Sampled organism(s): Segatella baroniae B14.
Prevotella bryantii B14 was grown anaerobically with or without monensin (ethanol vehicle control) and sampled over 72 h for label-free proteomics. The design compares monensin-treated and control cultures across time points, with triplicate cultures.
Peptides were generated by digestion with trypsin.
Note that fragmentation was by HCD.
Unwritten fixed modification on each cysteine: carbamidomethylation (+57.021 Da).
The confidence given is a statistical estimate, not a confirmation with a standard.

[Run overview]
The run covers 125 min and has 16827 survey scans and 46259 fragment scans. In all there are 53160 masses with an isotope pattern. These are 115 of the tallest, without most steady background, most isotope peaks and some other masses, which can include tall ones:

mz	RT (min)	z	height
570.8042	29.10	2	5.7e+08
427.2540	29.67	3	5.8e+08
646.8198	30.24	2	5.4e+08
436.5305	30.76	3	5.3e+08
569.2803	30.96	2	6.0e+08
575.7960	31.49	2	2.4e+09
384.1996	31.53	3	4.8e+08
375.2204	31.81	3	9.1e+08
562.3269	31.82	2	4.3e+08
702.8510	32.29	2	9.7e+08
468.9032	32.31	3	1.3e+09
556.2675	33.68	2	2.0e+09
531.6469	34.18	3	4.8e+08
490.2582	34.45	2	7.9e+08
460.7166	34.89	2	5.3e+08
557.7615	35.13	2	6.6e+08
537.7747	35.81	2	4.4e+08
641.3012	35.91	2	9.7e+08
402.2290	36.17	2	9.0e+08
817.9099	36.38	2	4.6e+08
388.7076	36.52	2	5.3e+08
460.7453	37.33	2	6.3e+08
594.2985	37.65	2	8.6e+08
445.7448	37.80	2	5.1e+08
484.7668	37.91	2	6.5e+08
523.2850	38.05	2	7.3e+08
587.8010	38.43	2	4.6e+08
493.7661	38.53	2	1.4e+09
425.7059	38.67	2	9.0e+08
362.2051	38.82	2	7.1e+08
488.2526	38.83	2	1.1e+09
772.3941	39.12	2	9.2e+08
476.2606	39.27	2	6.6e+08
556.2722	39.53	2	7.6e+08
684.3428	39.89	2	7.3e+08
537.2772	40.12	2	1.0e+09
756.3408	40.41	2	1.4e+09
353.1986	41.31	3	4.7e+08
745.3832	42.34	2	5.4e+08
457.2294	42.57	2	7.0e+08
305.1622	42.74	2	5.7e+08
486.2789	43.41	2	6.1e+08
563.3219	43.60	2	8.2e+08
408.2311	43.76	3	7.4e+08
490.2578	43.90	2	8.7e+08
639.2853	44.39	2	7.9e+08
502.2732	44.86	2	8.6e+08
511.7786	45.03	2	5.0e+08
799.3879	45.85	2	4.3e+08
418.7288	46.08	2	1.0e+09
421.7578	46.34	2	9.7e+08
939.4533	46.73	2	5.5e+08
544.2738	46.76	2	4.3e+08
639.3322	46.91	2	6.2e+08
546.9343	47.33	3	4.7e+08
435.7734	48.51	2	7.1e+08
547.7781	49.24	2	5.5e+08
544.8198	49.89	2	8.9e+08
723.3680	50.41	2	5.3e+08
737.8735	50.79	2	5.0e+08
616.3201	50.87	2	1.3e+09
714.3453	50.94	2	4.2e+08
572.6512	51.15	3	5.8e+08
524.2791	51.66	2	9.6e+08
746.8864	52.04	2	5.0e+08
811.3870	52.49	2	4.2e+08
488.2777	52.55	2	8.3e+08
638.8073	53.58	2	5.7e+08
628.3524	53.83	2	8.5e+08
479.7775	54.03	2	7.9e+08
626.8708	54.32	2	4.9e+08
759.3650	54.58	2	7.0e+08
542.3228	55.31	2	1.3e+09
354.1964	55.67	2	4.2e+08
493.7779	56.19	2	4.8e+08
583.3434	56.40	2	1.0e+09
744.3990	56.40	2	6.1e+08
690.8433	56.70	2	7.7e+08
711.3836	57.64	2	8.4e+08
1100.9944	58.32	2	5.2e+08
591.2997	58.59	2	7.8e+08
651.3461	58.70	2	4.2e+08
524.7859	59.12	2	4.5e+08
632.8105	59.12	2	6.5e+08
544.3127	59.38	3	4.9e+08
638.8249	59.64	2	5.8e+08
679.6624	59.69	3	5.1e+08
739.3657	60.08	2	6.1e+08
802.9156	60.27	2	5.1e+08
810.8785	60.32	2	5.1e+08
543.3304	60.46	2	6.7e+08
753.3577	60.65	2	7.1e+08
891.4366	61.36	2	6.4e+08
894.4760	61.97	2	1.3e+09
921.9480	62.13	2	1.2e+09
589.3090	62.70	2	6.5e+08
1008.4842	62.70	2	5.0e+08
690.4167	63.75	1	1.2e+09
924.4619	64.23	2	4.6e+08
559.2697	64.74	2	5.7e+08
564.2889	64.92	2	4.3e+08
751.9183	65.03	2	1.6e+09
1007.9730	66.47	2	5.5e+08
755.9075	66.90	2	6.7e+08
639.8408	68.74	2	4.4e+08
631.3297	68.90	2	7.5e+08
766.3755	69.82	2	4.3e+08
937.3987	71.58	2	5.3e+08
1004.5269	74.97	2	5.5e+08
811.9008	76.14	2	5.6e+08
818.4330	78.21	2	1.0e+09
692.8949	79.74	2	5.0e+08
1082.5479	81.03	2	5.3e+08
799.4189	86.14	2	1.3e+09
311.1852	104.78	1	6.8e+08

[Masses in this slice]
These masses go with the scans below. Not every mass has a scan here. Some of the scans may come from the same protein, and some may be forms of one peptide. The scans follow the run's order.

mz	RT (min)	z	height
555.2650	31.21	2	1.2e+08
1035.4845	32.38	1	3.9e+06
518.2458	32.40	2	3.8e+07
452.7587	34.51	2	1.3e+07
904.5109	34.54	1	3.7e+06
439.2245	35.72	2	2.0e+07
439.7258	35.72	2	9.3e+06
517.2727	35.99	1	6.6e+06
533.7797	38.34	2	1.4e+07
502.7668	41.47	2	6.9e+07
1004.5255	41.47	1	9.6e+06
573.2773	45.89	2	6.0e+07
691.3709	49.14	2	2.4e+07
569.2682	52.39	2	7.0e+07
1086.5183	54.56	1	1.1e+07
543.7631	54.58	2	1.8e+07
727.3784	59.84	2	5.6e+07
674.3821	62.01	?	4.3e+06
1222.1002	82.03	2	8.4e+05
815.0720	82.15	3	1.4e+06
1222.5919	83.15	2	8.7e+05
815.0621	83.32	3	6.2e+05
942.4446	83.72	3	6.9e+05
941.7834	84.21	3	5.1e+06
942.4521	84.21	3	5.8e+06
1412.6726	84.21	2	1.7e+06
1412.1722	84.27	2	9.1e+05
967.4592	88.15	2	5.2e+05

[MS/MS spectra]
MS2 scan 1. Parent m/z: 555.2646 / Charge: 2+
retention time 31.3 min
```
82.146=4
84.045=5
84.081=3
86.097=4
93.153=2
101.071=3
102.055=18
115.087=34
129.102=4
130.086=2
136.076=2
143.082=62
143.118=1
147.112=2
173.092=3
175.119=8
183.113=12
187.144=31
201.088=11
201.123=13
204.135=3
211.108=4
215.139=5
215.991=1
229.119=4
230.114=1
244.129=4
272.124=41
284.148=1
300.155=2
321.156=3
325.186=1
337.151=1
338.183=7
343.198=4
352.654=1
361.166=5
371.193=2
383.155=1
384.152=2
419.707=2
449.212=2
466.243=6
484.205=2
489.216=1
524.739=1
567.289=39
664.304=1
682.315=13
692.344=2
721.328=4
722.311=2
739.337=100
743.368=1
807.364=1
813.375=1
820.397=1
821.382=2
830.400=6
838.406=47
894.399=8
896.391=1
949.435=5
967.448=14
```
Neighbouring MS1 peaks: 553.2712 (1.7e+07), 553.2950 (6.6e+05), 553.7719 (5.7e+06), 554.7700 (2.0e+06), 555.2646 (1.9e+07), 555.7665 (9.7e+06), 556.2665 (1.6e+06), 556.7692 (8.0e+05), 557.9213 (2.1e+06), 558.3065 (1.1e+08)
Candidates:
* AAEVGDTQYR - 0.99
Fragment annotation: {"175.12": "y1", "338.18": "y2", "466.24": "y3", "567.29": "y4", "682.32": "y5", "739.34": "y6", "838.41": "y7", "419.71": "y7^2", "967.45": "y8", "143.08": "b2", "272.12": "b3", "371.19": "b4", "321.16": "y2-17", "449.21": "y3-17", "664.30": "y5-18", "721.33": "y6-18", "722.31": "y6-17", "361.17": "y6-18^2", "820.40": "y7-18", "821.38": "y7-17", "949.44": "y8-18", "115.09": "a2", "244.13": "a3", "343.20": "a4", "173.09": "internal AE-28", "201.09": "internal AE", "201.12": "internal EV-28", "211.11": "internal EV-18", "229.12": "internal EV", "230.11": "internal TQ", "300.16": "internal AEV", "84.05": "imm(E-18)", "101.07": "imm(Q)", "102.06": "imm(E)", "136.08": "imm(Y)"}

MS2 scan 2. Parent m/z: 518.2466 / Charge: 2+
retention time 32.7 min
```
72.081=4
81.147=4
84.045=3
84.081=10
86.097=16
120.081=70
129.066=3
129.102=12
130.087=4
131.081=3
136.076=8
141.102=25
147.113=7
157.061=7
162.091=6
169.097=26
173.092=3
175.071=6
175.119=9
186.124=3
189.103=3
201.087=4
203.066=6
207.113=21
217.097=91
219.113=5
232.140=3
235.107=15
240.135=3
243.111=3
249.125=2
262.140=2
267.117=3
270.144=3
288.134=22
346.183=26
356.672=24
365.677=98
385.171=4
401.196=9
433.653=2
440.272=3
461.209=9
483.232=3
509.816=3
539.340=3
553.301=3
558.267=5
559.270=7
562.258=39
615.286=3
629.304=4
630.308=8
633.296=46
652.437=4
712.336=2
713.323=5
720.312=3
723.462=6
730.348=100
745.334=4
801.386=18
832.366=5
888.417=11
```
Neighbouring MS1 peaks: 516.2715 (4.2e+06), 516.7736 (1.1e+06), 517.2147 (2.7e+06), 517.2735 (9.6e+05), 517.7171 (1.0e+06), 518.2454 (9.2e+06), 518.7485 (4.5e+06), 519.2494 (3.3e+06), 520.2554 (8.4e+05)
Candidates:
* FSAPATDNGR - 0.99
Fragment annotation: {"175.12": "y1", "232.14": "y2", "346.18": "y3", "461.21": "y4", "562.26": "y5", "633.30": "y6", "730.35": "y7", "365.68": "y7^2", "801.39": "y8", "401.20": "y8^2", "888.42": "y9", "235.11": "b2", "615.29": "y6-18", "712.34": "y7-18", "713.32": "y7-17", "356.67": "y7-18^2", "217.10": "b2-18", "288.13": "b3-18", "207.11": "a2", "141.10": "internal AP-28", "169.10": "internal AP", "173.09": "internal AT", "240.14": "internal APA", "270.14": "internal PAT", "385.17": "internal PATD", "120.08": "imm(F)"}

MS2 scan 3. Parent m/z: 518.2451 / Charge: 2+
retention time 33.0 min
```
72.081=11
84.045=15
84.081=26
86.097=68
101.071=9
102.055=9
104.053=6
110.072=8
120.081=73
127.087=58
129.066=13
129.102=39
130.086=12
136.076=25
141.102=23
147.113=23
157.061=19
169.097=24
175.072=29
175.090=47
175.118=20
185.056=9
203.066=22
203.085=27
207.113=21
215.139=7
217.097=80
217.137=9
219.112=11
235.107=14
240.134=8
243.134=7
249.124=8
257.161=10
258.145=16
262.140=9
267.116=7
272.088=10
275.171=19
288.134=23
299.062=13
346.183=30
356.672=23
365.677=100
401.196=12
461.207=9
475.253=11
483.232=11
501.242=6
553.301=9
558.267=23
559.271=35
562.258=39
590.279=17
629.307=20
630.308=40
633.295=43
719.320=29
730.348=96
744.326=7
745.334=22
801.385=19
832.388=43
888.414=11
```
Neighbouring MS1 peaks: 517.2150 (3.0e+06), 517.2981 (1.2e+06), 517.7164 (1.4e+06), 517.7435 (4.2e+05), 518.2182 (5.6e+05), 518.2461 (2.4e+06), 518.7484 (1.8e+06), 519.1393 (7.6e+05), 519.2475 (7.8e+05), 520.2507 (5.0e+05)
The same precursor as scan 2 and at about the same time. Shared peaks include that scan's y4, y5, y6, y7, y7^2, y8, y8^2 and y9.
Candidates:
* FSAPATDNGR - 0.99
Fragment annotation: {"175.12": "y1", "346.18": "y3", "461.21": "y4", "562.26": "y5", "633.30": "y6", "730.35": "y7", "365.68": "y7^2", "801.39": "y8", "401.20": "y8^2", "888.41": "y9", "235.11": "b2", "356.67": "y7-18^2", "217.10": "b2-18", "288.13": "b3-18", "207.11": "a2", "240.13": "internal APA", "120.08": "imm(F)"}

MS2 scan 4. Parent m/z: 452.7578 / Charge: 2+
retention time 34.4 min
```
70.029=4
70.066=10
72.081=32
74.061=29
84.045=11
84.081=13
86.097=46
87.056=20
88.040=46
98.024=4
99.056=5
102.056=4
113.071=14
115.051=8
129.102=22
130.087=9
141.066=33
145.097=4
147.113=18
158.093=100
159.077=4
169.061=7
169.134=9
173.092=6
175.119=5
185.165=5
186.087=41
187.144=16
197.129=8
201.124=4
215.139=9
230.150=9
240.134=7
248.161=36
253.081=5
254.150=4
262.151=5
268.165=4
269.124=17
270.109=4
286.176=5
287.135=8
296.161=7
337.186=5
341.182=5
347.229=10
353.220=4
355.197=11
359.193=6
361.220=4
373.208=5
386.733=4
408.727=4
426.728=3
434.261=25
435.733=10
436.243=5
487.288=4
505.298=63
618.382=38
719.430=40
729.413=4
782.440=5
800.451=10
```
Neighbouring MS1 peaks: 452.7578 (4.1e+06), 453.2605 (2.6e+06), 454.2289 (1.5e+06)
Candidates:
* NATIASVTK - 0.99
Fragment annotation: {"147.11": "y1", "248.16": "y2", "347.23": "y3", "434.26": "y4", "505.30": "y5", "618.38": "y6", "719.43": "y7", "186.09": "b2", "287.14": "b3", "129.10": "y1-18", "130.09": "y1-17", "230.15": "y2-18", "487.29": "y5-18", "386.73": "y8-18^2", "169.06": "b2-17", "269.12": "b3-18", "270.11": "b3-17", "87.06": "a1", "158.09": "a2", "141.07": "internal AS-18", "145.10": "internal AT-28", "159.08": "internal AS", "173.09": "internal AT", "187.14": "internal TI-28", "197.13": "internal TI-18", "201.12": "internal VT", "215.14": "internal TI", "268.17": "internal ATI-18", "286.18": "internal ATI", "359.19": "internal ASVT", "373.21": "internal TIAS", "72.08": "imm(V)", "74.06": "imm(T)", "84.08": "imm(K-17)", "86.10": "imm(L/I)"}

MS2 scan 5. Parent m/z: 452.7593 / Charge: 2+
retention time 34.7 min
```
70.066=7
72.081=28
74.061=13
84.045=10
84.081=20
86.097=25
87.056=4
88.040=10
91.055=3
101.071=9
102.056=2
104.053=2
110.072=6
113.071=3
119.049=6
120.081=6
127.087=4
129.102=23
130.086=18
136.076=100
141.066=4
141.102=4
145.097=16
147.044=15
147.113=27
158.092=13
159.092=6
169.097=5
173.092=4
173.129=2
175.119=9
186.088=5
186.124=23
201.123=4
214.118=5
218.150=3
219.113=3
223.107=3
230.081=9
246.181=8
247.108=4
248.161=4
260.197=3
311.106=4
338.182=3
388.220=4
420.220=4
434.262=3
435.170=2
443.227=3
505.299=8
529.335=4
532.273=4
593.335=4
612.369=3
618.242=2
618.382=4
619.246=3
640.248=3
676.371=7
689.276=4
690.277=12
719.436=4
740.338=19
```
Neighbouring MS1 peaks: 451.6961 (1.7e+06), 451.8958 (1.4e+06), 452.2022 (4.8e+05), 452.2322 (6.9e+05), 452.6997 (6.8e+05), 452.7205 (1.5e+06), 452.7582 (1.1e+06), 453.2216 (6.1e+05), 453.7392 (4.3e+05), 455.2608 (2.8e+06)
The same precursor as scan 4 and at about the same time. Recurring here: scan 4's b2, y1, y2, y4, y5, y6 and y7.
Candidates:
* NATIASVTK - 0.99
Fragment annotation: {"147.11": "y1", "248.16": "y2", "434.26": "y4", "505.30": "y5", "618.38": "y6", "719.44": "y7", "186.09": "b2", "129.10": "y1-18", "130.09": "y1-17", "87.06": "a1", "158.09": "a2", "72.08": "imm(V)", "74.06": "imm(T)", "84.08": "imm(K-17)", "86.10": "imm(L/I)"}

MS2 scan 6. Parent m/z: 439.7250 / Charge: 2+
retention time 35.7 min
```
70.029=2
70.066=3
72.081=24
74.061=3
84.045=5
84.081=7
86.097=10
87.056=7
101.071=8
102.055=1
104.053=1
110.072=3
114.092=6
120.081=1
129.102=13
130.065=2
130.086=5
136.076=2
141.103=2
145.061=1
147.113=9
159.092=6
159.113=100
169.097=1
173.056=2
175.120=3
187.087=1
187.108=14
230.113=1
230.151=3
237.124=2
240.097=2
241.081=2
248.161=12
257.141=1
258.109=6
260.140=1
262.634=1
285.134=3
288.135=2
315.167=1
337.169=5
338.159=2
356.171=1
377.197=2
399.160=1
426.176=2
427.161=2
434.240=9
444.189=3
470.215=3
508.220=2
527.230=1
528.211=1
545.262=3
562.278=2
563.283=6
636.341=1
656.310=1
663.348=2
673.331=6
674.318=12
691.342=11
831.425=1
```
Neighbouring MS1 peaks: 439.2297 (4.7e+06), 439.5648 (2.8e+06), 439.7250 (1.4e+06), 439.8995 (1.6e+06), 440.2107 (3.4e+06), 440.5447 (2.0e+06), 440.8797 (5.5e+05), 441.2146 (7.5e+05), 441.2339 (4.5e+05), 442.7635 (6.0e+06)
Candidates:
* SVQEWTK with an M+1 precursor - 0.99
Fragment annotation: {"147.11": "y1", "248.16": "y2", "434.24": "y3", "563.28": "y4", "691.34": "y5", "187.11": "b2", "315.17": "b3", "129.10": "y1-18", "130.09": "y1-17", "230.15": "y2-18", "673.33": "y5-18", "674.32": "y5-17", "337.17": "y5-18^2", "169.10": "b2-18", "159.11": "a2", "230.11": "internal QE-28", "240.10": "internal QE-18", "258.11": "internal QE", "260.14": "internal WT-28", "288.14": "internal WT", "426.18": "internal QEW-18", "444.19": "internal QEW", "72.08": "imm(V)", "74.06": "imm(T)", "84.05": "imm(E-18)", "84.08": "imm(K-17)", "101.07": "imm(Q)", "102.06": "imm(E)", "159.09": "imm(W)"}

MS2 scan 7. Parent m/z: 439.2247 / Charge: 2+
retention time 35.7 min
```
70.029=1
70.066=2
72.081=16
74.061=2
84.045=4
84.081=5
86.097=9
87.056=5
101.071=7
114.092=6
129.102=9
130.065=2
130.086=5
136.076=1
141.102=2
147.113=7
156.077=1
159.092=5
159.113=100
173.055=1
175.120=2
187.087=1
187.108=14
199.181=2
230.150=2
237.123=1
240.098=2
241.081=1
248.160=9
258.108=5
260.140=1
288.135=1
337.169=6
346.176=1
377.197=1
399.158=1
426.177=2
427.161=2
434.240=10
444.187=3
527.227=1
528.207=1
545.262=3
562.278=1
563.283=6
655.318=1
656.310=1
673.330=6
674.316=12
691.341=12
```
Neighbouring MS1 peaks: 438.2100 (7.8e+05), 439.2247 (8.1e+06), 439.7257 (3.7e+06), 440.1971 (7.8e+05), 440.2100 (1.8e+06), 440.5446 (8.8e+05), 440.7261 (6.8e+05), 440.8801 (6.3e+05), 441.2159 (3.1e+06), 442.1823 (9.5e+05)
Candidates:
* SVQEWTK - 0.99
Fragment annotation: {"147.11": "y1", "248.16": "y2", "434.24": "y3", "563.28": "y4", "691.34": "y5", "346.18": "y5^2", "187.11": "b2", "129.10": "y1-18", "130.09": "y1-17", "230.15": "y2-18", "673.33": "y5-18", "674.32": "y5-17", "337.17": "y5-18^2", "159.11": "a2", "240.10": "internal QE-18", "258.11": "internal QE", "260.14": "internal WT-28", "288.14": "internal WT", "426.18": "internal QEW-18", "444.19": "internal QEW", "72.08": "imm(V)", "74.06": "imm(T)", "84.05": "imm(E-18)", "84.08": "imm(K-17)", "101.07": "imm(Q)", "159.09": "imm(W)"}

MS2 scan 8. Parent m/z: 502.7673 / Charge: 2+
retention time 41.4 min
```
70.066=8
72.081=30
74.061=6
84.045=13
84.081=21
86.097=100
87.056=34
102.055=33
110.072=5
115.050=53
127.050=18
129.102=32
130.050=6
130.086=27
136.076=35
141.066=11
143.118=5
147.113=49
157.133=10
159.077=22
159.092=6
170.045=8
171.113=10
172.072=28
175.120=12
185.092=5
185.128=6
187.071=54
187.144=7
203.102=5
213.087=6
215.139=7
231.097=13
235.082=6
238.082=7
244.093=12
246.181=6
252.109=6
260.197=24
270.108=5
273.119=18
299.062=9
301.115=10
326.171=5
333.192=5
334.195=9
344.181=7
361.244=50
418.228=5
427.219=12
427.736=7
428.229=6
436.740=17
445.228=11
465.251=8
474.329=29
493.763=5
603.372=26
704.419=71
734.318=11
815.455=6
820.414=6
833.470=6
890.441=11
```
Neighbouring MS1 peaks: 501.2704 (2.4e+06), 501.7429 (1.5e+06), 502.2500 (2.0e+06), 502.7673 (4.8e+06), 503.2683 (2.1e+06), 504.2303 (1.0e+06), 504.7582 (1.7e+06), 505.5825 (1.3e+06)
Candidates:
* GGGETEITLK - 0.99
Fragment annotation: {"147.11": "y1", "260.20": "y2", "361.24": "y3", "474.33": "y4", "603.37": "y5", "704.42": "y6", "115.05": "b2", "172.07": "b3", "301.12": "b4", "129.10": "y1-18", "130.09": "y1-17", "815.46": "y7-18", "436.74": "y8-18^2", "465.25": "y9-18^2", "87.06": "a2", "273.12": "a4", "493.76": "p-18^2", "159.08": "internal GE-28", "187.07": "internal GE", "187.14": "internal IT-28", "203.10": "internal ET-28", "213.09": "internal ET-18", "215.14": "internal IT", "231.10": "internal ET", "244.09": "internal GGE", "326.17": "internal TEI-18", "344.18": "internal TEI", "445.23": "internal TEIT", "74.06": "imm(T)", "84.05": "imm(E-18)", "84.08": "imm(K-17)", "86.10": "imm(L/I)", "102.06": "imm(E)"}

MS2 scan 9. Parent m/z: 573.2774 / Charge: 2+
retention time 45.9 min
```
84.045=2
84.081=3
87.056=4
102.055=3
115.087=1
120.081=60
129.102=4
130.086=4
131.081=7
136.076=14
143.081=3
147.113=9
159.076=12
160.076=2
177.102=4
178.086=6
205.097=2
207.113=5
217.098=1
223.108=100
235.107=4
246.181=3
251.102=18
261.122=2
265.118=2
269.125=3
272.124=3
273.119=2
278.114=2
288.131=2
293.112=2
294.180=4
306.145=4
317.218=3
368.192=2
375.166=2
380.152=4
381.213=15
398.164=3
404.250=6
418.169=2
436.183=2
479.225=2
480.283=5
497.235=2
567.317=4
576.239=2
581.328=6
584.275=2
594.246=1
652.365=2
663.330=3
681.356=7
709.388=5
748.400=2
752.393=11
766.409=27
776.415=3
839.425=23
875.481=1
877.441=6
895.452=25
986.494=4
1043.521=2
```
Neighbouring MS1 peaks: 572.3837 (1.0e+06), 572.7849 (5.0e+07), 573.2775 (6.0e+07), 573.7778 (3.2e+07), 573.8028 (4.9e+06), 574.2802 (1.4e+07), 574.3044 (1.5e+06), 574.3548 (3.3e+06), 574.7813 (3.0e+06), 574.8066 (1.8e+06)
Candidates:
* SYEGGATVSFK - 0.99
Fragment annotation: {"147.11": "y1", "294.18": "y2", "381.21": "y3", "480.28": "y4", "581.33": "y5", "652.37": "y6", "709.39": "y7", "766.41": "y8", "895.45": "y9", "251.10": "b2", "129.10": "y1-18", "130.09": "y1-17", "748.40": "y8-18", "877.44": "y9-18", "223.11": "a2", "207.11": "internal SF-28", "217.10": "internal SF-18", "235.11": "internal SF", "265.12": "internal YE-28", "293.11": "internal YE", "84.05": "imm(E-18)", "84.08": "imm(K-17)", "102.06": "imm(E)", "120.08": "imm(F)", "136.08": "imm(Y)"}
Probable co-eluting peptide: TGFSANYSAVK, charge 2, m/z 572.78; its peaks: b2 159.08, y2 246.18, b3 306.15, y3 317.22, y4 404.25, y5 567.32, y6 681.36, y7 752.39, y8 839.43, y9 986.49, y10 1043.52

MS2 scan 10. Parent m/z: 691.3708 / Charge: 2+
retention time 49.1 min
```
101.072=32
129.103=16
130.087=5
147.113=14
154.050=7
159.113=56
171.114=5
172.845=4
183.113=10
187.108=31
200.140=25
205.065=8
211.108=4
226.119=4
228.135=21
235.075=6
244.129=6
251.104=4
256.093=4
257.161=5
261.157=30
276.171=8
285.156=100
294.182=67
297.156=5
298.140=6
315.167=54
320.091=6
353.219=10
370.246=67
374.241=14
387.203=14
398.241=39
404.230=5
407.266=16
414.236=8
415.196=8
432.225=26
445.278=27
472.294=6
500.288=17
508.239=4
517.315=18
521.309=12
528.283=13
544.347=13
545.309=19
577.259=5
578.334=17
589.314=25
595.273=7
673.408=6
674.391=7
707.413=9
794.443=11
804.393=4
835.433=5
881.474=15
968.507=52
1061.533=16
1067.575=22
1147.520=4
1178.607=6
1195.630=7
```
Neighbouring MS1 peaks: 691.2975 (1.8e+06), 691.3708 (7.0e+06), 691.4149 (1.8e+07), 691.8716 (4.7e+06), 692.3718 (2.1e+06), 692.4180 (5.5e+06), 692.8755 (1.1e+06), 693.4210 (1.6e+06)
Candidates:
* SVQVSSSYVAINK - 0.99
Fragment annotation: {"147.11": "y1", "261.16": "y2", "374.24": "y3", "445.28": "y4", "544.35": "y5", "707.41": "y6", "794.44": "y7", "881.47": "y8", "968.51": "y9", "1067.58": "y10", "1195.63": "y11", "187.11": "b2", "315.17": "b3", "414.24": "b4", "129.10": "y1-18", "130.09": "y1-17", "244.13": "y2-17", "1178.61": "y11-17", "589.31": "y11-18^2", "297.16": "b3-18", "298.14": "b3-17", "159.11": "a2", "398.24": "internal VAIN", "101.07": "imm(Q)"}

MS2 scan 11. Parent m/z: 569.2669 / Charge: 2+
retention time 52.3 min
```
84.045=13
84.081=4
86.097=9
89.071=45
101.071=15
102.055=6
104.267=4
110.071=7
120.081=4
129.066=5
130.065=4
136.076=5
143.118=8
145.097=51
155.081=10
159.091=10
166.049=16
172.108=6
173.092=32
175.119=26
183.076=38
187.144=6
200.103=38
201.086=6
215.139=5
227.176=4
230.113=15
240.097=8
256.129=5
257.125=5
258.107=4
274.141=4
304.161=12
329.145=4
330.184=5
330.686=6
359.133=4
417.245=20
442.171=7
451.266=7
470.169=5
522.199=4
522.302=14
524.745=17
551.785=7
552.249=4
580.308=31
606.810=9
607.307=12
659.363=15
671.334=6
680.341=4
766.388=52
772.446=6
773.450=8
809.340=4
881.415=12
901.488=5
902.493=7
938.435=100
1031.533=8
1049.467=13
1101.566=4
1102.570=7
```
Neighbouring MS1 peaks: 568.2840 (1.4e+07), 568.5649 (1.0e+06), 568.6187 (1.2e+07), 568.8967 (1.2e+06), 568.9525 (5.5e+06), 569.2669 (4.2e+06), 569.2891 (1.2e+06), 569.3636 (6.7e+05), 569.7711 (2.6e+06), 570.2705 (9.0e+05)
Candidates:
* AQGDWYIER - 0.99
Fragment annotation: {"175.12": "y1", "304.16": "y2", "417.25": "y3", "580.31": "y4", "766.39": "y5", "881.42": "y6", "938.44": "y7", "200.10": "b2", "257.13": "b3", "1049.47": "y8-17", "524.75": "y8-18^2", "183.08": "b2-17", "240.10": "b3-17", "172.11": "a2", "359.13": "internal GDW", "522.20": "internal GDWY", "84.05": "imm(E-18)", "86.10": "imm(L/I)", "101.07": "imm(Q)", "102.06": "imm(E)", "136.08": "imm(Y)", "159.09": "imm(W)"}
Probable co-eluting peptide: TATAEQAEEIHAYIR, charge 3, m/z 568.29; its peaks: b2 173.09, b3 274.14, y3 451.27, y4 522.30, y5 659.36, y6 772.45, y7 901.49, y9 1101.57

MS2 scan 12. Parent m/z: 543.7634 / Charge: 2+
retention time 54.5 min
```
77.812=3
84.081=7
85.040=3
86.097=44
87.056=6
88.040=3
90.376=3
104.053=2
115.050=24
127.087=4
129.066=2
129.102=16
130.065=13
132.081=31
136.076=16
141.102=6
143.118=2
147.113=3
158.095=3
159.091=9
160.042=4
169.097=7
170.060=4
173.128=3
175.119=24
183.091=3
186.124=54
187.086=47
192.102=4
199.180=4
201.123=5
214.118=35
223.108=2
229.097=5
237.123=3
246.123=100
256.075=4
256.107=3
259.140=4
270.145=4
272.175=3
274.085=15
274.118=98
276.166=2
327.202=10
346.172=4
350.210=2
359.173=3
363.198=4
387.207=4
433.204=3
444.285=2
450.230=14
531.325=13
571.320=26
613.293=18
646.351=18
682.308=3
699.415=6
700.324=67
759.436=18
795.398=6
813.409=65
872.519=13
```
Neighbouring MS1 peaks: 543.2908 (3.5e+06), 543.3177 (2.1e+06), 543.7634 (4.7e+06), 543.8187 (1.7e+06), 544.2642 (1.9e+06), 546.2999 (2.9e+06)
Candidates:
* SWLSYSSTR - 0.99
Fragment annotation: {"175.12": "y1", "276.17": "y2", "363.20": "y3", "450.23": "y4", "613.29": "y5", "700.32": "y6", "813.41": "y7", "274.12": "b2", "158.10": "y1-17", "259.14": "y2-17", "346.17": "y3-17", "433.20": "y4-17", "682.31": "y6-18", "795.40": "y7-18", "256.11": "b2-18", "246.12": "a2", "173.13": "internal LS-28", "201.12": "internal LS", "86.10": "imm(L/I)", "136.08": "imm(Y)", "159.09": "imm(W)"}

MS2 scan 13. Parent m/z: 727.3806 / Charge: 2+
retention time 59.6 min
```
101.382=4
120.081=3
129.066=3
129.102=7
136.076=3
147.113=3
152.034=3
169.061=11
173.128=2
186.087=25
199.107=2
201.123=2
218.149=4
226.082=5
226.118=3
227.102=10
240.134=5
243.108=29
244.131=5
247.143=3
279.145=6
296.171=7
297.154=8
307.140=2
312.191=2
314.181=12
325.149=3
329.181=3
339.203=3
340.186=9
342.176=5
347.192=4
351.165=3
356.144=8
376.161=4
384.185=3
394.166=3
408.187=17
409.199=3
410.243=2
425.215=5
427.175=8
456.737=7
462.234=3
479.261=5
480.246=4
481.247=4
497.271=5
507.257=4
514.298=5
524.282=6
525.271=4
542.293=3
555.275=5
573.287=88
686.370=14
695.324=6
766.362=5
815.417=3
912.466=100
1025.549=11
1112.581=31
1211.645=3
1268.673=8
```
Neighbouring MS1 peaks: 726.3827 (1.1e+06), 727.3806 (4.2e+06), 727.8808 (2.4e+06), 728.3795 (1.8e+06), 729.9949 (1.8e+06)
Candidates:
* GQGVSLPEIPEEAK - 0.99
Fragment annotation: {"147.11": "y1", "218.15": "y2", "347.19": "y3", "573.29": "y5", "686.37": "y6", "815.42": "y7", "912.47": "y8", "456.74": "y8^2", "1025.55": "y9", "1112.58": "y10", "1211.65": "y11", "1268.67": "y12", "186.09": "b2", "243.11": "b3", "342.18": "b4", "542.29": "b6", "129.10": "y1-18", "201.12": "y2-17", "329.18": "y3-18", "555.28": "y5-18", "169.06": "b2-17", "226.08": "b3-17", "325.15": "b4-17", "524.28": "b6-18", "525.27": "b6-17", "314.18": "a4", "514.30": "a6", "199.11": "internal PE-28", "227.10": "internal PE", "340.19": "internal LPE", "356.14": "internal PEE", "695.32": "internal PEIPEE"}

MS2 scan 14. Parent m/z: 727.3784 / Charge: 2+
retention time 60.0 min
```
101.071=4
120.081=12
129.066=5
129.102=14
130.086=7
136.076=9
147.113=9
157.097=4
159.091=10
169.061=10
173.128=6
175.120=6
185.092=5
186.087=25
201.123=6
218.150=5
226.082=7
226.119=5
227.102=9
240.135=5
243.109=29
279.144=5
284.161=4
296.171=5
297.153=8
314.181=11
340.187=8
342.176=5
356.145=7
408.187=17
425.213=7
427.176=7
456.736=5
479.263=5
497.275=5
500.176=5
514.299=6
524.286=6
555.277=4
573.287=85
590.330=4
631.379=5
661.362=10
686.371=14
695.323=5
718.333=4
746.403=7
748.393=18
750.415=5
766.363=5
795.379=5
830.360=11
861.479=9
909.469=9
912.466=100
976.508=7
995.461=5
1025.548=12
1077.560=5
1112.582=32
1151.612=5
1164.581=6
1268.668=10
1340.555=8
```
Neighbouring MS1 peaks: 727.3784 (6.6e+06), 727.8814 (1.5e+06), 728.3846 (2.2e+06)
Same precursor as scan 13 and at about the same time. Shared peaks include scan 13's y2, y5, y6, y8, y8^2, y9, y10 and y12.
Candidates:
* GQGVSLPEIPEEAK - 0.99
Fragment annotation: {"147.11": "y1", "218.15": "y2", "573.29": "y5", "686.37": "y6", "912.47": "y8", "456.74": "y8^2", "1025.55": "y9", "1112.58": "y10", "1268.67": "y12", "186.09": "b2", "243.11": "b3", "342.18": "b4", "129.10": "y1-18", "130.09": "y1-17", "201.12": "y2-17", "555.28": "y5-18", "169.06": "b2-17", "226.08": "b3-17", "524.29": "b6-18", "314.18": "a4", "157.10": "internal GV", "227.10": "internal PE", "340.19": "internal LPE", "356.15": "internal PEE", "695.32": "internal PEIPEE", "101.07": "imm(Q)"}

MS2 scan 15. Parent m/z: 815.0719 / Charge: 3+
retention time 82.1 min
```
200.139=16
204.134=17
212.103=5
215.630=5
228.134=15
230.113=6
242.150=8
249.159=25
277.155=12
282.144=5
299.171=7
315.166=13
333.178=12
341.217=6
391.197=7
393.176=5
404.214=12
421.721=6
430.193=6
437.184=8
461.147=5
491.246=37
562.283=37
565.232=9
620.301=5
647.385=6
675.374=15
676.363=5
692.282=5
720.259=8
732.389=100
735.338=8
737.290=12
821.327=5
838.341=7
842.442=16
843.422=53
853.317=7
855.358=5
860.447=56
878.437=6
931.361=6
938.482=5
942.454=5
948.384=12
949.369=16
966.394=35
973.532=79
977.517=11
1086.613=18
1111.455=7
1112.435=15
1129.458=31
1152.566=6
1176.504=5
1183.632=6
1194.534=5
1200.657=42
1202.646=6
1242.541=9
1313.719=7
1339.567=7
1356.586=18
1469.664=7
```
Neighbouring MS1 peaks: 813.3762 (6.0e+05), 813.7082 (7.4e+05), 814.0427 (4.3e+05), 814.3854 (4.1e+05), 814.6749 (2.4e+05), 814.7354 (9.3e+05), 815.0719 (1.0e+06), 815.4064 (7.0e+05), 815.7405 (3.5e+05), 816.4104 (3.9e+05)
Candidates:
* LYCNGETQYINILQGLASAEGK with an M+1 precursor - 0.99
Fragment annotation: {"204.13": "y2", "333.18": "y3", "404.21": "y4", "491.25": "y5", "562.28": "y6", "675.37": "y7", "732.39": "y8", "860.45": "y9", "973.53": "y10", "1086.61": "y11", "1200.66": "y12", "277.16": "b2", "437.18": "b3", "737.29": "b6", "838.34": "b7", "966.39": "b8", "1129.46": "b9", "1242.54": "b10", "1356.59": "b11", "1469.66": "b12", "315.17": "y3-18", "842.44": "y9-18", "843.42": "y9-17", "421.72": "y9-18^2", "1183.63": "y12-17", "720.26": "b6-17", "948.38": "b8-18", "949.37": "b8-17", "1111.46": "b9-18", "1112.44": "b9-17", "1339.57": "b11-17", "249.16": "a2", "200.14": "internal IN-28", "212.10": "internal TQ-18", "228.13": "internal IN", "230.11": "internal TQ", "242.15": "internal LQ", "299.17": "internal LQG", "341.22": "internal INI", "391.20": "internal YIN", "393.18": "internal TQY", "461.15": "internal CNGE"}

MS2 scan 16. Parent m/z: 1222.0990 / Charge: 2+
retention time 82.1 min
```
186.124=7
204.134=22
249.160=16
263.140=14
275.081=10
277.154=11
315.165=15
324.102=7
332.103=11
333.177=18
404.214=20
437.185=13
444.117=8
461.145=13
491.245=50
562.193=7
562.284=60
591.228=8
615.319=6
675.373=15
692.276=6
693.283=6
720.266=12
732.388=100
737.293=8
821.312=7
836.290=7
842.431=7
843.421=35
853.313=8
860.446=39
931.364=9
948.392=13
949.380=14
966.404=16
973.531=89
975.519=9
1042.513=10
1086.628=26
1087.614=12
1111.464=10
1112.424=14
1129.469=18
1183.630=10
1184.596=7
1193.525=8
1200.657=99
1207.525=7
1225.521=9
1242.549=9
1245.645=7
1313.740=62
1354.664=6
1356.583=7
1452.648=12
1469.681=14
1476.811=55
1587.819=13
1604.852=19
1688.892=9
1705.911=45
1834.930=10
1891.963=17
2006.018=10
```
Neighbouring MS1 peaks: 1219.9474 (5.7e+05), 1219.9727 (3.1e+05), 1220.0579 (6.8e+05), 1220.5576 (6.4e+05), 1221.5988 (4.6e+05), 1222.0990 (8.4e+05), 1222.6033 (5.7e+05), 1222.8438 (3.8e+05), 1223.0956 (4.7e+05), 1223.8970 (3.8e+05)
Candidates:
* LYCNGETQYINILQGLASAEGK with an M+1 precursor - 0.99
Fragment annotation: {"204.13": "y2", "333.18": "y3", "404.21": "y4", "491.25": "y5", "562.28": "y6", "675.37": "y7", "732.39": "y8", "860.45": "y9", "973.53": "y10", "1200.66": "y12", "1313.74": "y13", "1476.81": "y14", "1604.85": "y15", "1705.91": "y16", "1891.96": "y18", "2006.02": "y19", "277.15": "b2", "437.19": "b3", "737.29": "b6", "966.40": "b8", "1129.47": "b9", "1242.55": "b10", "1356.58": "b11", "1469.68": "b12", "186.12": "y2-18", "315.17": "y3-18", "842.43": "y9-18", "843.42": "y9-17", "1183.63": "y12-17", "1688.89": "y16-17", "591.23": "b5-17", "720.27": "b6-17", "821.31": "b7-17", "948.39": "b8-18", "949.38": "b8-17", "1225.52": "b10-17", "1452.65": "b12-17", "249.16": "a2", "275.08": "internal CN", "324.10": "internal YC", "332.10": "internal CNG", "461.15": "internal CNGE"}

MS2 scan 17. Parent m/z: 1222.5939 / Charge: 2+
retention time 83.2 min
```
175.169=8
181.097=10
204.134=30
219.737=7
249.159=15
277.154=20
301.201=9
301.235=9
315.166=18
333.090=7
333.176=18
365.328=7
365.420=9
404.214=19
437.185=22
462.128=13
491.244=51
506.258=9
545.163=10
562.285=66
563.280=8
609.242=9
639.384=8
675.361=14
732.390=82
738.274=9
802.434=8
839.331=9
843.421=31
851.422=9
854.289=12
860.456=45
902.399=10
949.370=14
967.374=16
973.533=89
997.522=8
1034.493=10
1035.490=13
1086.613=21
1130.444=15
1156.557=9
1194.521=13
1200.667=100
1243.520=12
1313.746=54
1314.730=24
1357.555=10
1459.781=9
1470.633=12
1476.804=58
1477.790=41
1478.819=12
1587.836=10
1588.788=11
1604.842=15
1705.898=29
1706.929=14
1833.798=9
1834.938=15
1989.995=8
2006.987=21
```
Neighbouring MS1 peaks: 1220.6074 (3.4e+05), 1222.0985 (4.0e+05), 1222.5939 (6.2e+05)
Candidates:
* LYCN[+0.9840]GETQYINILQGLASAEGK with an M+1 precursor - 0.90
Fragment annotation: {"204.13": "y2", "333.18": "y3", "404.21": "y4", "491.24": "y5", "562.29": "y6", "675.36": "y7", "732.39": "y8", "860.46": "y9", "973.53": "y10", "1086.61": "y11", "1200.67": "y12", "1313.75": "y13", "1476.80": "y14", "1604.84": "y15", "1705.90": "y16", "1834.94": "y17", "2006.99": "y19", "277.15": "b2", "437.19": "b3", "609.24": "b5", "738.27": "b6", "839.33": "b7", "967.37": "b8", "1130.44": "b9", "1243.52": "b10", "1357.56": "b11", "1470.63": "b12", "315.17": "y3-18", "843.42": "y9-17", "1459.78": "y14-17", "1587.84": "y15-17", "1990.00": "y19-17", "1156.56": "y21-18^2", "949.37": "b8-18", "249.16": "a2", "462.13": "internal CN[+0.9840]GE", "506.26": "internal TQYI"}

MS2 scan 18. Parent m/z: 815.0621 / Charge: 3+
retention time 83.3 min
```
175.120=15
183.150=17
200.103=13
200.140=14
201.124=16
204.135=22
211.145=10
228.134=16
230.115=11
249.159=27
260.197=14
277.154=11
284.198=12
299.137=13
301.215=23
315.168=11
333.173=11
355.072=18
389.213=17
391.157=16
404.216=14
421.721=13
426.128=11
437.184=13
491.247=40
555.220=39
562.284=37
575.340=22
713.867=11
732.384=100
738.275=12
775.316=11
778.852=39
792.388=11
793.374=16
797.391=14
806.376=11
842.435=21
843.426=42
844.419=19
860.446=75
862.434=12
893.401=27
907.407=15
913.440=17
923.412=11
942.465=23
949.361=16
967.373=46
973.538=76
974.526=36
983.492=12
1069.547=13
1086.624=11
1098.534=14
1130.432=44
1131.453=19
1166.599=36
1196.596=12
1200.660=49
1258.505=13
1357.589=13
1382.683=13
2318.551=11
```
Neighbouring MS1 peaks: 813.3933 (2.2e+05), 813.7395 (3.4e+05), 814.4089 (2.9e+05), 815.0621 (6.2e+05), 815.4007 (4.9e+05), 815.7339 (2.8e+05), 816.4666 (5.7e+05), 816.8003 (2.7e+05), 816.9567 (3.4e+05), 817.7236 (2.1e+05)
Candidates:
* LYCN[+0.9840]GETQYINILQGLASAEGK - 0.95
Fragment annotation: {"204.14": "y2", "333.17": "y3", "404.22": "y4", "491.25": "y5", "562.28": "y6", "732.38": "y8", "860.45": "y9", "973.54": "y10", "1086.62": "y11", "1200.66": "y12", "277.15": "b2", "437.18": "b3", "738.28": "b6", "967.37": "b8", "1130.43": "b9", "1357.59": "b11", "315.17": "y3-18", "842.44": "y9-18", "843.43": "y9-17", "421.72": "y9-18^2", "949.36": "b8-18", "249.16": "a2", "200.14": "internal IN-28", "228.13": "internal IN", "230.12": "internal TQ"}

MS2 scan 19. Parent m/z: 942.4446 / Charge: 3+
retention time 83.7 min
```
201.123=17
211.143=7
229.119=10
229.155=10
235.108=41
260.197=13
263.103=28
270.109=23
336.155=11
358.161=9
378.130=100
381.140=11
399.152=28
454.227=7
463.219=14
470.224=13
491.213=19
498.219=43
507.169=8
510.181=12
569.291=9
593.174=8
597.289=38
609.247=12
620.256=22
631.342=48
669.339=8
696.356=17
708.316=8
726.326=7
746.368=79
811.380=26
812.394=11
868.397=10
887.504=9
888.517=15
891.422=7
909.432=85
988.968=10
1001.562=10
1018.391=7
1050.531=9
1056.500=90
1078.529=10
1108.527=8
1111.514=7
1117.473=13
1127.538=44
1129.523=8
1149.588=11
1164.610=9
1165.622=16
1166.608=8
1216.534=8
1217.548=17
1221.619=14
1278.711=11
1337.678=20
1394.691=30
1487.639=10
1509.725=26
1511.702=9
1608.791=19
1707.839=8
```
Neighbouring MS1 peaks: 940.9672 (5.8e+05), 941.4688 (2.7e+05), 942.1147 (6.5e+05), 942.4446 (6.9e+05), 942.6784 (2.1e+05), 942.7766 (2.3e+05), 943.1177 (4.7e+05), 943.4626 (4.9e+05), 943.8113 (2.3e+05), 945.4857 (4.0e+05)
Candidates:
* DFDIEPGDEVVVDGPLAFYN[+0.9840]GNAELK with an M+1 precursor - 0.90
Fragment annotation: {"260.20": "y2", "631.34": "y6", "746.37": "y7", "909.43": "y8", "1056.50": "y9", "1127.54": "y10", "1337.68": "y12", "669.34": "y12^2", "1394.69": "y13", "1509.73": "y14", "1608.79": "y15", "263.10": "b2", "378.13": "b3", "491.21": "b4", "620.26": "b5", "1018.39": "b9", "1117.47": "b10", "1216.53": "b11", "1487.64": "b14", "891.42": "y8-18", "235.11": "a2", "463.22": "a4", "201.12": "internal DI-28", "211.14": "internal PL", "229.12": "internal DI", "270.11": "internal PGD", "358.16": "internal DIE", "399.15": "internal EPGD", "498.22": "internal PGDEV", "597.29": "internal PGDEVV"}

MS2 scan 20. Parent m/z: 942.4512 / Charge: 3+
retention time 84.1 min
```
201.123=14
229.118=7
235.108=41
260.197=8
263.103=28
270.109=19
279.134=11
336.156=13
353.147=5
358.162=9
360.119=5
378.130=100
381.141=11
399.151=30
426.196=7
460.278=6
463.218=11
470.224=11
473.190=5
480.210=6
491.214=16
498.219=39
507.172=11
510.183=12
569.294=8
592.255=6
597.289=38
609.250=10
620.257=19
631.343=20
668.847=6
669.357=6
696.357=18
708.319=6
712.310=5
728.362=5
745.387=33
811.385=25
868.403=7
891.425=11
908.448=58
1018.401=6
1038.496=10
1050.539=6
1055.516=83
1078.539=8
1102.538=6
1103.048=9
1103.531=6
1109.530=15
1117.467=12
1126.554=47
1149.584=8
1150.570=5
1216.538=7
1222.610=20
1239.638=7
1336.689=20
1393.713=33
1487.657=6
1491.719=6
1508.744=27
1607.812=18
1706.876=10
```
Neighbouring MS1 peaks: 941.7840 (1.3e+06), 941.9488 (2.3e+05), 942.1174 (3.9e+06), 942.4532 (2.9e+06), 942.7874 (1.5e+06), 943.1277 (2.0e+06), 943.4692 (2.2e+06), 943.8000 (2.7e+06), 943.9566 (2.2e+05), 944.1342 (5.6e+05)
Candidates:
* DFDIEPGDEVVVDGPLAFYNGNAELK with an M+2 precursor - 0.99
Fragment annotation: {"260.20": "y2", "460.28": "y4", "631.34": "y6", "745.39": "y7", "908.45": "y8", "1055.52": "y9", "1126.55": "y10", "1239.64": "y11", "1336.69": "y12", "668.85": "y12^2", "1393.71": "y13", "1508.74": "y14", "1607.81": "y15", "1706.88": "y16", "1102.54": "y21^2", "263.10": "b2", "378.13": "b3", "491.21": "b4", "620.26": "b5", "1018.40": "b9", "1117.47": "b10", "1216.54": "b11", "1487.66": "b14", "728.36": "y7-17", "891.43": "y8-17", "1038.50": "y9-17", "1109.53": "y10-17", "1222.61": "y11-17", "1491.72": "y14-17", "360.12": "b3-18", "235.11": "a2", "463.22": "a4", "201.12": "internal DI-28", "229.12": "internal DI", "270.11": "internal PGD", "358.16": "internal DIE", "399.15": "internal EPGD", "498.22": "internal PGDEV", "597.29": "internal PGDEVV", "1103.05": "y21^2 iso1"}

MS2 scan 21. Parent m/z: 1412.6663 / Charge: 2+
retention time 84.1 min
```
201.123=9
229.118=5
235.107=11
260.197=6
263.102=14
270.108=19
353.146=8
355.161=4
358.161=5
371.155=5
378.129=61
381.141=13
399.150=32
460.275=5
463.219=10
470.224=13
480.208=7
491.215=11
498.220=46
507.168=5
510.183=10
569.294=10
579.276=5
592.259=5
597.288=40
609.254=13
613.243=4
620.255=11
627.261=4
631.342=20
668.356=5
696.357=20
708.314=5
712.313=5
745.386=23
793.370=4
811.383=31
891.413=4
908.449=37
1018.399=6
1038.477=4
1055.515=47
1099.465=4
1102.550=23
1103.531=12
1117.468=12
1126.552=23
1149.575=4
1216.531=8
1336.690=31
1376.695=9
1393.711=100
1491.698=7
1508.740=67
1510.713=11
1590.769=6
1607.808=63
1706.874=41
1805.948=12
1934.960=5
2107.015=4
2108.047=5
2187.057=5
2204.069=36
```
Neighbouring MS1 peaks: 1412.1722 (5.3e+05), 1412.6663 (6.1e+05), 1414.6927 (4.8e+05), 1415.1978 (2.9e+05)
Candidates:
* DFDIEPGDEVVVDGPLAFYNGNAELK with an M+1 precursor - 0.99
Fragment annotation: {"260.20": "y2", "460.28": "y4", "631.34": "y6", "745.39": "y7", "908.45": "y8", "1055.52": "y9", "1126.55": "y10", "1336.69": "y12", "1393.71": "y13", "1508.74": "y14", "1607.81": "y15", "1706.87": "y16", "1805.95": "y17", "2107.02": "y20", "2204.07": "y21", "1102.55": "y21^2", "263.10": "b2", "378.13": "b3", "491.22": "b4", "620.26": "b5", "1018.40": "b9", "1117.47": "b10", "1216.53": "b11", "891.41": "y8-17", "1038.48": "y9-17", "1376.70": "y13-17", "1491.70": "y14-17", "1590.77": "y15-17", "2187.06": "y21-17", "1099.47": "b10-18", "235.11": "a2", "463.22": "a4", "592.26": "a5", "201.12": "internal DI-28", "229.12": "internal DI", "270.11": "internal PGD", "358.16": "internal DIE", "399.15": "internal EPGD", "498.22": "internal PGDEV", "597.29": "internal PGDEVV"}

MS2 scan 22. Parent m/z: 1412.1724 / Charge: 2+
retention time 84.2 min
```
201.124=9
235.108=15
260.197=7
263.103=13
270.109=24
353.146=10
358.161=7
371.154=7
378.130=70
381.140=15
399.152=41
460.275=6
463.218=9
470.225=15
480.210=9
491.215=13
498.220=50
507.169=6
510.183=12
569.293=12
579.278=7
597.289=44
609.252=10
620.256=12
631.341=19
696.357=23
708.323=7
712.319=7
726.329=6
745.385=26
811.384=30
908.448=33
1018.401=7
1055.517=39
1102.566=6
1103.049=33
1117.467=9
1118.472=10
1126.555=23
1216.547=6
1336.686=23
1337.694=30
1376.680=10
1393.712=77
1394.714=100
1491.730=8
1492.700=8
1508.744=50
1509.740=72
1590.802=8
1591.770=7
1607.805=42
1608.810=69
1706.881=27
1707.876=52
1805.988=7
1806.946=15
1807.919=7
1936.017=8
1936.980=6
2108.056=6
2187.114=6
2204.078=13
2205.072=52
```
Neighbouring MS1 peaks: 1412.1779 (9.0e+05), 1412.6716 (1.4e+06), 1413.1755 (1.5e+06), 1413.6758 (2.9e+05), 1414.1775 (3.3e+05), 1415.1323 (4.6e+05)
Candidates:
* DFDIEPGDEVVVDGPLAFYNGNAELK - 0.99
Fragment annotation: {"260.20": "y2", "460.28": "y4", "631.34": "y6", "745.39": "y7", "908.45": "y8", "1055.52": "y9", "1126.56": "y10", "1336.69": "y12", "1393.71": "y13", "1508.74": "y14", "1607.81": "y15", "1706.88": "y16", "2204.08": "y21", "263.10": "b2", "378.13": "b3", "491.22": "b4", "620.26": "b5", "1018.40": "b9", "1117.47": "b10", "1216.55": "b11", "1376.68": "y13-17", "235.11": "a2", "463.22": "a4", "270.11": "internal PGD", "358.16": "internal DIE", "399.15": "internal EPGD", "498.22": "internal PGDEV", "597.29": "internal PGDEVV", "1118.47": "b10 iso1", "1337.69": "y12 iso1", "1394.71": "y13 iso1", "1509.74": "y14 iso1", "1608.81": "y15 iso1", "1707.88": "y16 iso1"}

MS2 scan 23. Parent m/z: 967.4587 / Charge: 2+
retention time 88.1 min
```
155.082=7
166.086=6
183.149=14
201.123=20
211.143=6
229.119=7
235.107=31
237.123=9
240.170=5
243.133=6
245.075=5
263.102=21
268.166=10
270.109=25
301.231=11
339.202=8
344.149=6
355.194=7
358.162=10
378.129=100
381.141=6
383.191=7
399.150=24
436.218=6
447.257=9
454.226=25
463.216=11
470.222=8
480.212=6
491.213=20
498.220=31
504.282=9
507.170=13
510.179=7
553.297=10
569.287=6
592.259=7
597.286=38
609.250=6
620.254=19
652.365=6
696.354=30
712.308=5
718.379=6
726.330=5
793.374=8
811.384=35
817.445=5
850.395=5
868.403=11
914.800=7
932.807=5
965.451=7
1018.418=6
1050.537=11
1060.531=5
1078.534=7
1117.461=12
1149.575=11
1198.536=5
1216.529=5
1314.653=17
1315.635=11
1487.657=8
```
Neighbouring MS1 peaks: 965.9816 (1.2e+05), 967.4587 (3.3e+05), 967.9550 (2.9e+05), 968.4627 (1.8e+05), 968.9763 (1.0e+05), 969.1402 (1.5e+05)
Against scan 22, this peptide measures about 889.43 Da lighter. Shared peaks include that scan's b2, b3, b4, b5, b10 and b11. Moved by the same mass: that scan's y9 to 166.09 (y1 here), y10 to 237.12 (y2 here), y12 to 447.26 (y4 here), y13 to 504.28 (y5 here), y15 to 718.38 (y7 here).
Candidates:
* DFDIEPGDEVVVDGPLAF - 0.99
Fragment annotation: {"166.09": "y1", "237.12": "y2", "447.26": "y4", "504.28": "y5", "718.38": "y7", "817.45": "y8", "1314.65": "y13", "263.10": "b2", "378.13": "b3", "491.21": "b4", "620.25": "b5", "1117.46": "b10", "1216.53": "b11", "1487.66": "b14", "1198.54": "b11-18", "235.11": "a2", "463.22": "a4", "592.26": "a5", "268.17": "internal GPL", "270.11": "internal PGD", "339.20": "internal GPLA", "358.16": "internal DIE", "383.19": "internal DGPL", "399.15": "internal EPGD", "498.22": "internal PGDEV", "597.29": "internal PGDEVV"}

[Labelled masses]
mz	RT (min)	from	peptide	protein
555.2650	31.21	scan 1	AAEVGDTQYR	Nucleic acid-binding domain protein (D8DWT7)
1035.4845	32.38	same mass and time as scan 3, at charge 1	FSAPATDNGR	Nucleic acid-binding domain protein (D8DWT7)
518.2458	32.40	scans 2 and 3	FSAPATDNGR	Nucleic acid-binding domain protein (D8DWT7)
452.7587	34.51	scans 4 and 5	NATIASVTK	Nucleic acid-binding domain protein (D8DWT7)
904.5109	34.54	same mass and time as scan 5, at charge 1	NATIASVTK	Nucleic acid-binding domain protein (D8DWT7)
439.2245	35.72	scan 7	SVQEWTK	Nucleic acid-binding domain protein (D8DWT7)
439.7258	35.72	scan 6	SVQEWTK with an M+1 precursor	Nucleic acid-binding domain protein (D8DWT7)
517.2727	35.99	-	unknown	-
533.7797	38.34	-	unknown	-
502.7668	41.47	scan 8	GGGETEITLK	Nucleic acid-binding domain protein (D8DWT7)
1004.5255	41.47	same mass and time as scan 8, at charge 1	GGGETEITLK	Nucleic acid-binding domain protein (D8DWT7)
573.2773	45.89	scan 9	SYEGGATVSFK	Nucleic acid-binding domain protein (D8DWT7)
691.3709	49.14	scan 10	SVQVSSSYVAINK	Nucleic acid-binding domain protein (D8DWT7)
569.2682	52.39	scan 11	AQGDWYIER	Nucleic acid-binding domain protein (D8DWT7)
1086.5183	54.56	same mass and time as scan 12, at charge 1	SWLSYSSTR	Nucleic acid-binding domain protein (D8DWT7)
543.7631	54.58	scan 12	SWLSYSSTR	Nucleic acid-binding domain protein (D8DWT7)
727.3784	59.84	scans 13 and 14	GQGVSLPEIPEEAK	Nucleic acid-binding domain protein (D8DWT7)
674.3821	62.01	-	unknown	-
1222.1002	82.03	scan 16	LYCNGETQYINILQGLASAEGK with an M+1 precursor	Nucleic acid-binding domain protein (D8DWT7)
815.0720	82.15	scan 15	LYCNGETQYINILQGLASAEGK with an M+1 precursor	Nucleic acid-binding domain protein (D8DWT7)
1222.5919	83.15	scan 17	LYCN[+0.9840]GETQYINILQGLASAEGK with an M+1 precursor	Nucleic acid-binding domain protein (D8DWT7)
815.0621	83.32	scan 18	LYCN[+0.9840]GETQYINILQGLASAEGK	Nucleic acid-binding domain protein (D8DWT7)
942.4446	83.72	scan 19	DFDIEPGDEVVVDGPLAFYN[+0.9840]GNAELK with an M+1 precursor	Nucleic acid-binding domain protein (D8DWT7)
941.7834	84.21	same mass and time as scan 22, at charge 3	DFDIEPGDEVVVDGPLAFYNGNAELK	Nucleic acid-binding domain protein (D8DWT7)
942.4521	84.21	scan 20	DFDIEPGDEVVVDGPLAFYNGNAELK with an M+2 precursor	Nucleic acid-binding domain protein (D8DWT7)
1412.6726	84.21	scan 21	DFDIEPGDEVVVDGPLAFYNGNAELK with an M+1 precursor	Nucleic acid-binding domain protein (D8DWT7)
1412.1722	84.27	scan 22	DFDIEPGDEVVVDGPLAFYNGNAELK	Nucleic acid-binding domain protein (D8DWT7)
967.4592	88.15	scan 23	DFDIEPGDEVVVDGPLAF	Nucleic acid-binding domain protein (D8DWT7)

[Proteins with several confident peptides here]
- Scans 1, 2, 3, 4, 5, 6, 7, 8, 9, 10, 11, 12, 13, 14, 15, 16, 17, 18, 19, 20, 21, 22 and 23: 13 peptides of Nucleic acid-binding domain protein (PBR_2165, D8DWT7, Segatella baroniae). These scans cover residues 31-62, 86-95, 101-122, 146-152, 175-209, 237-270 and 316-325 of its 500 residues.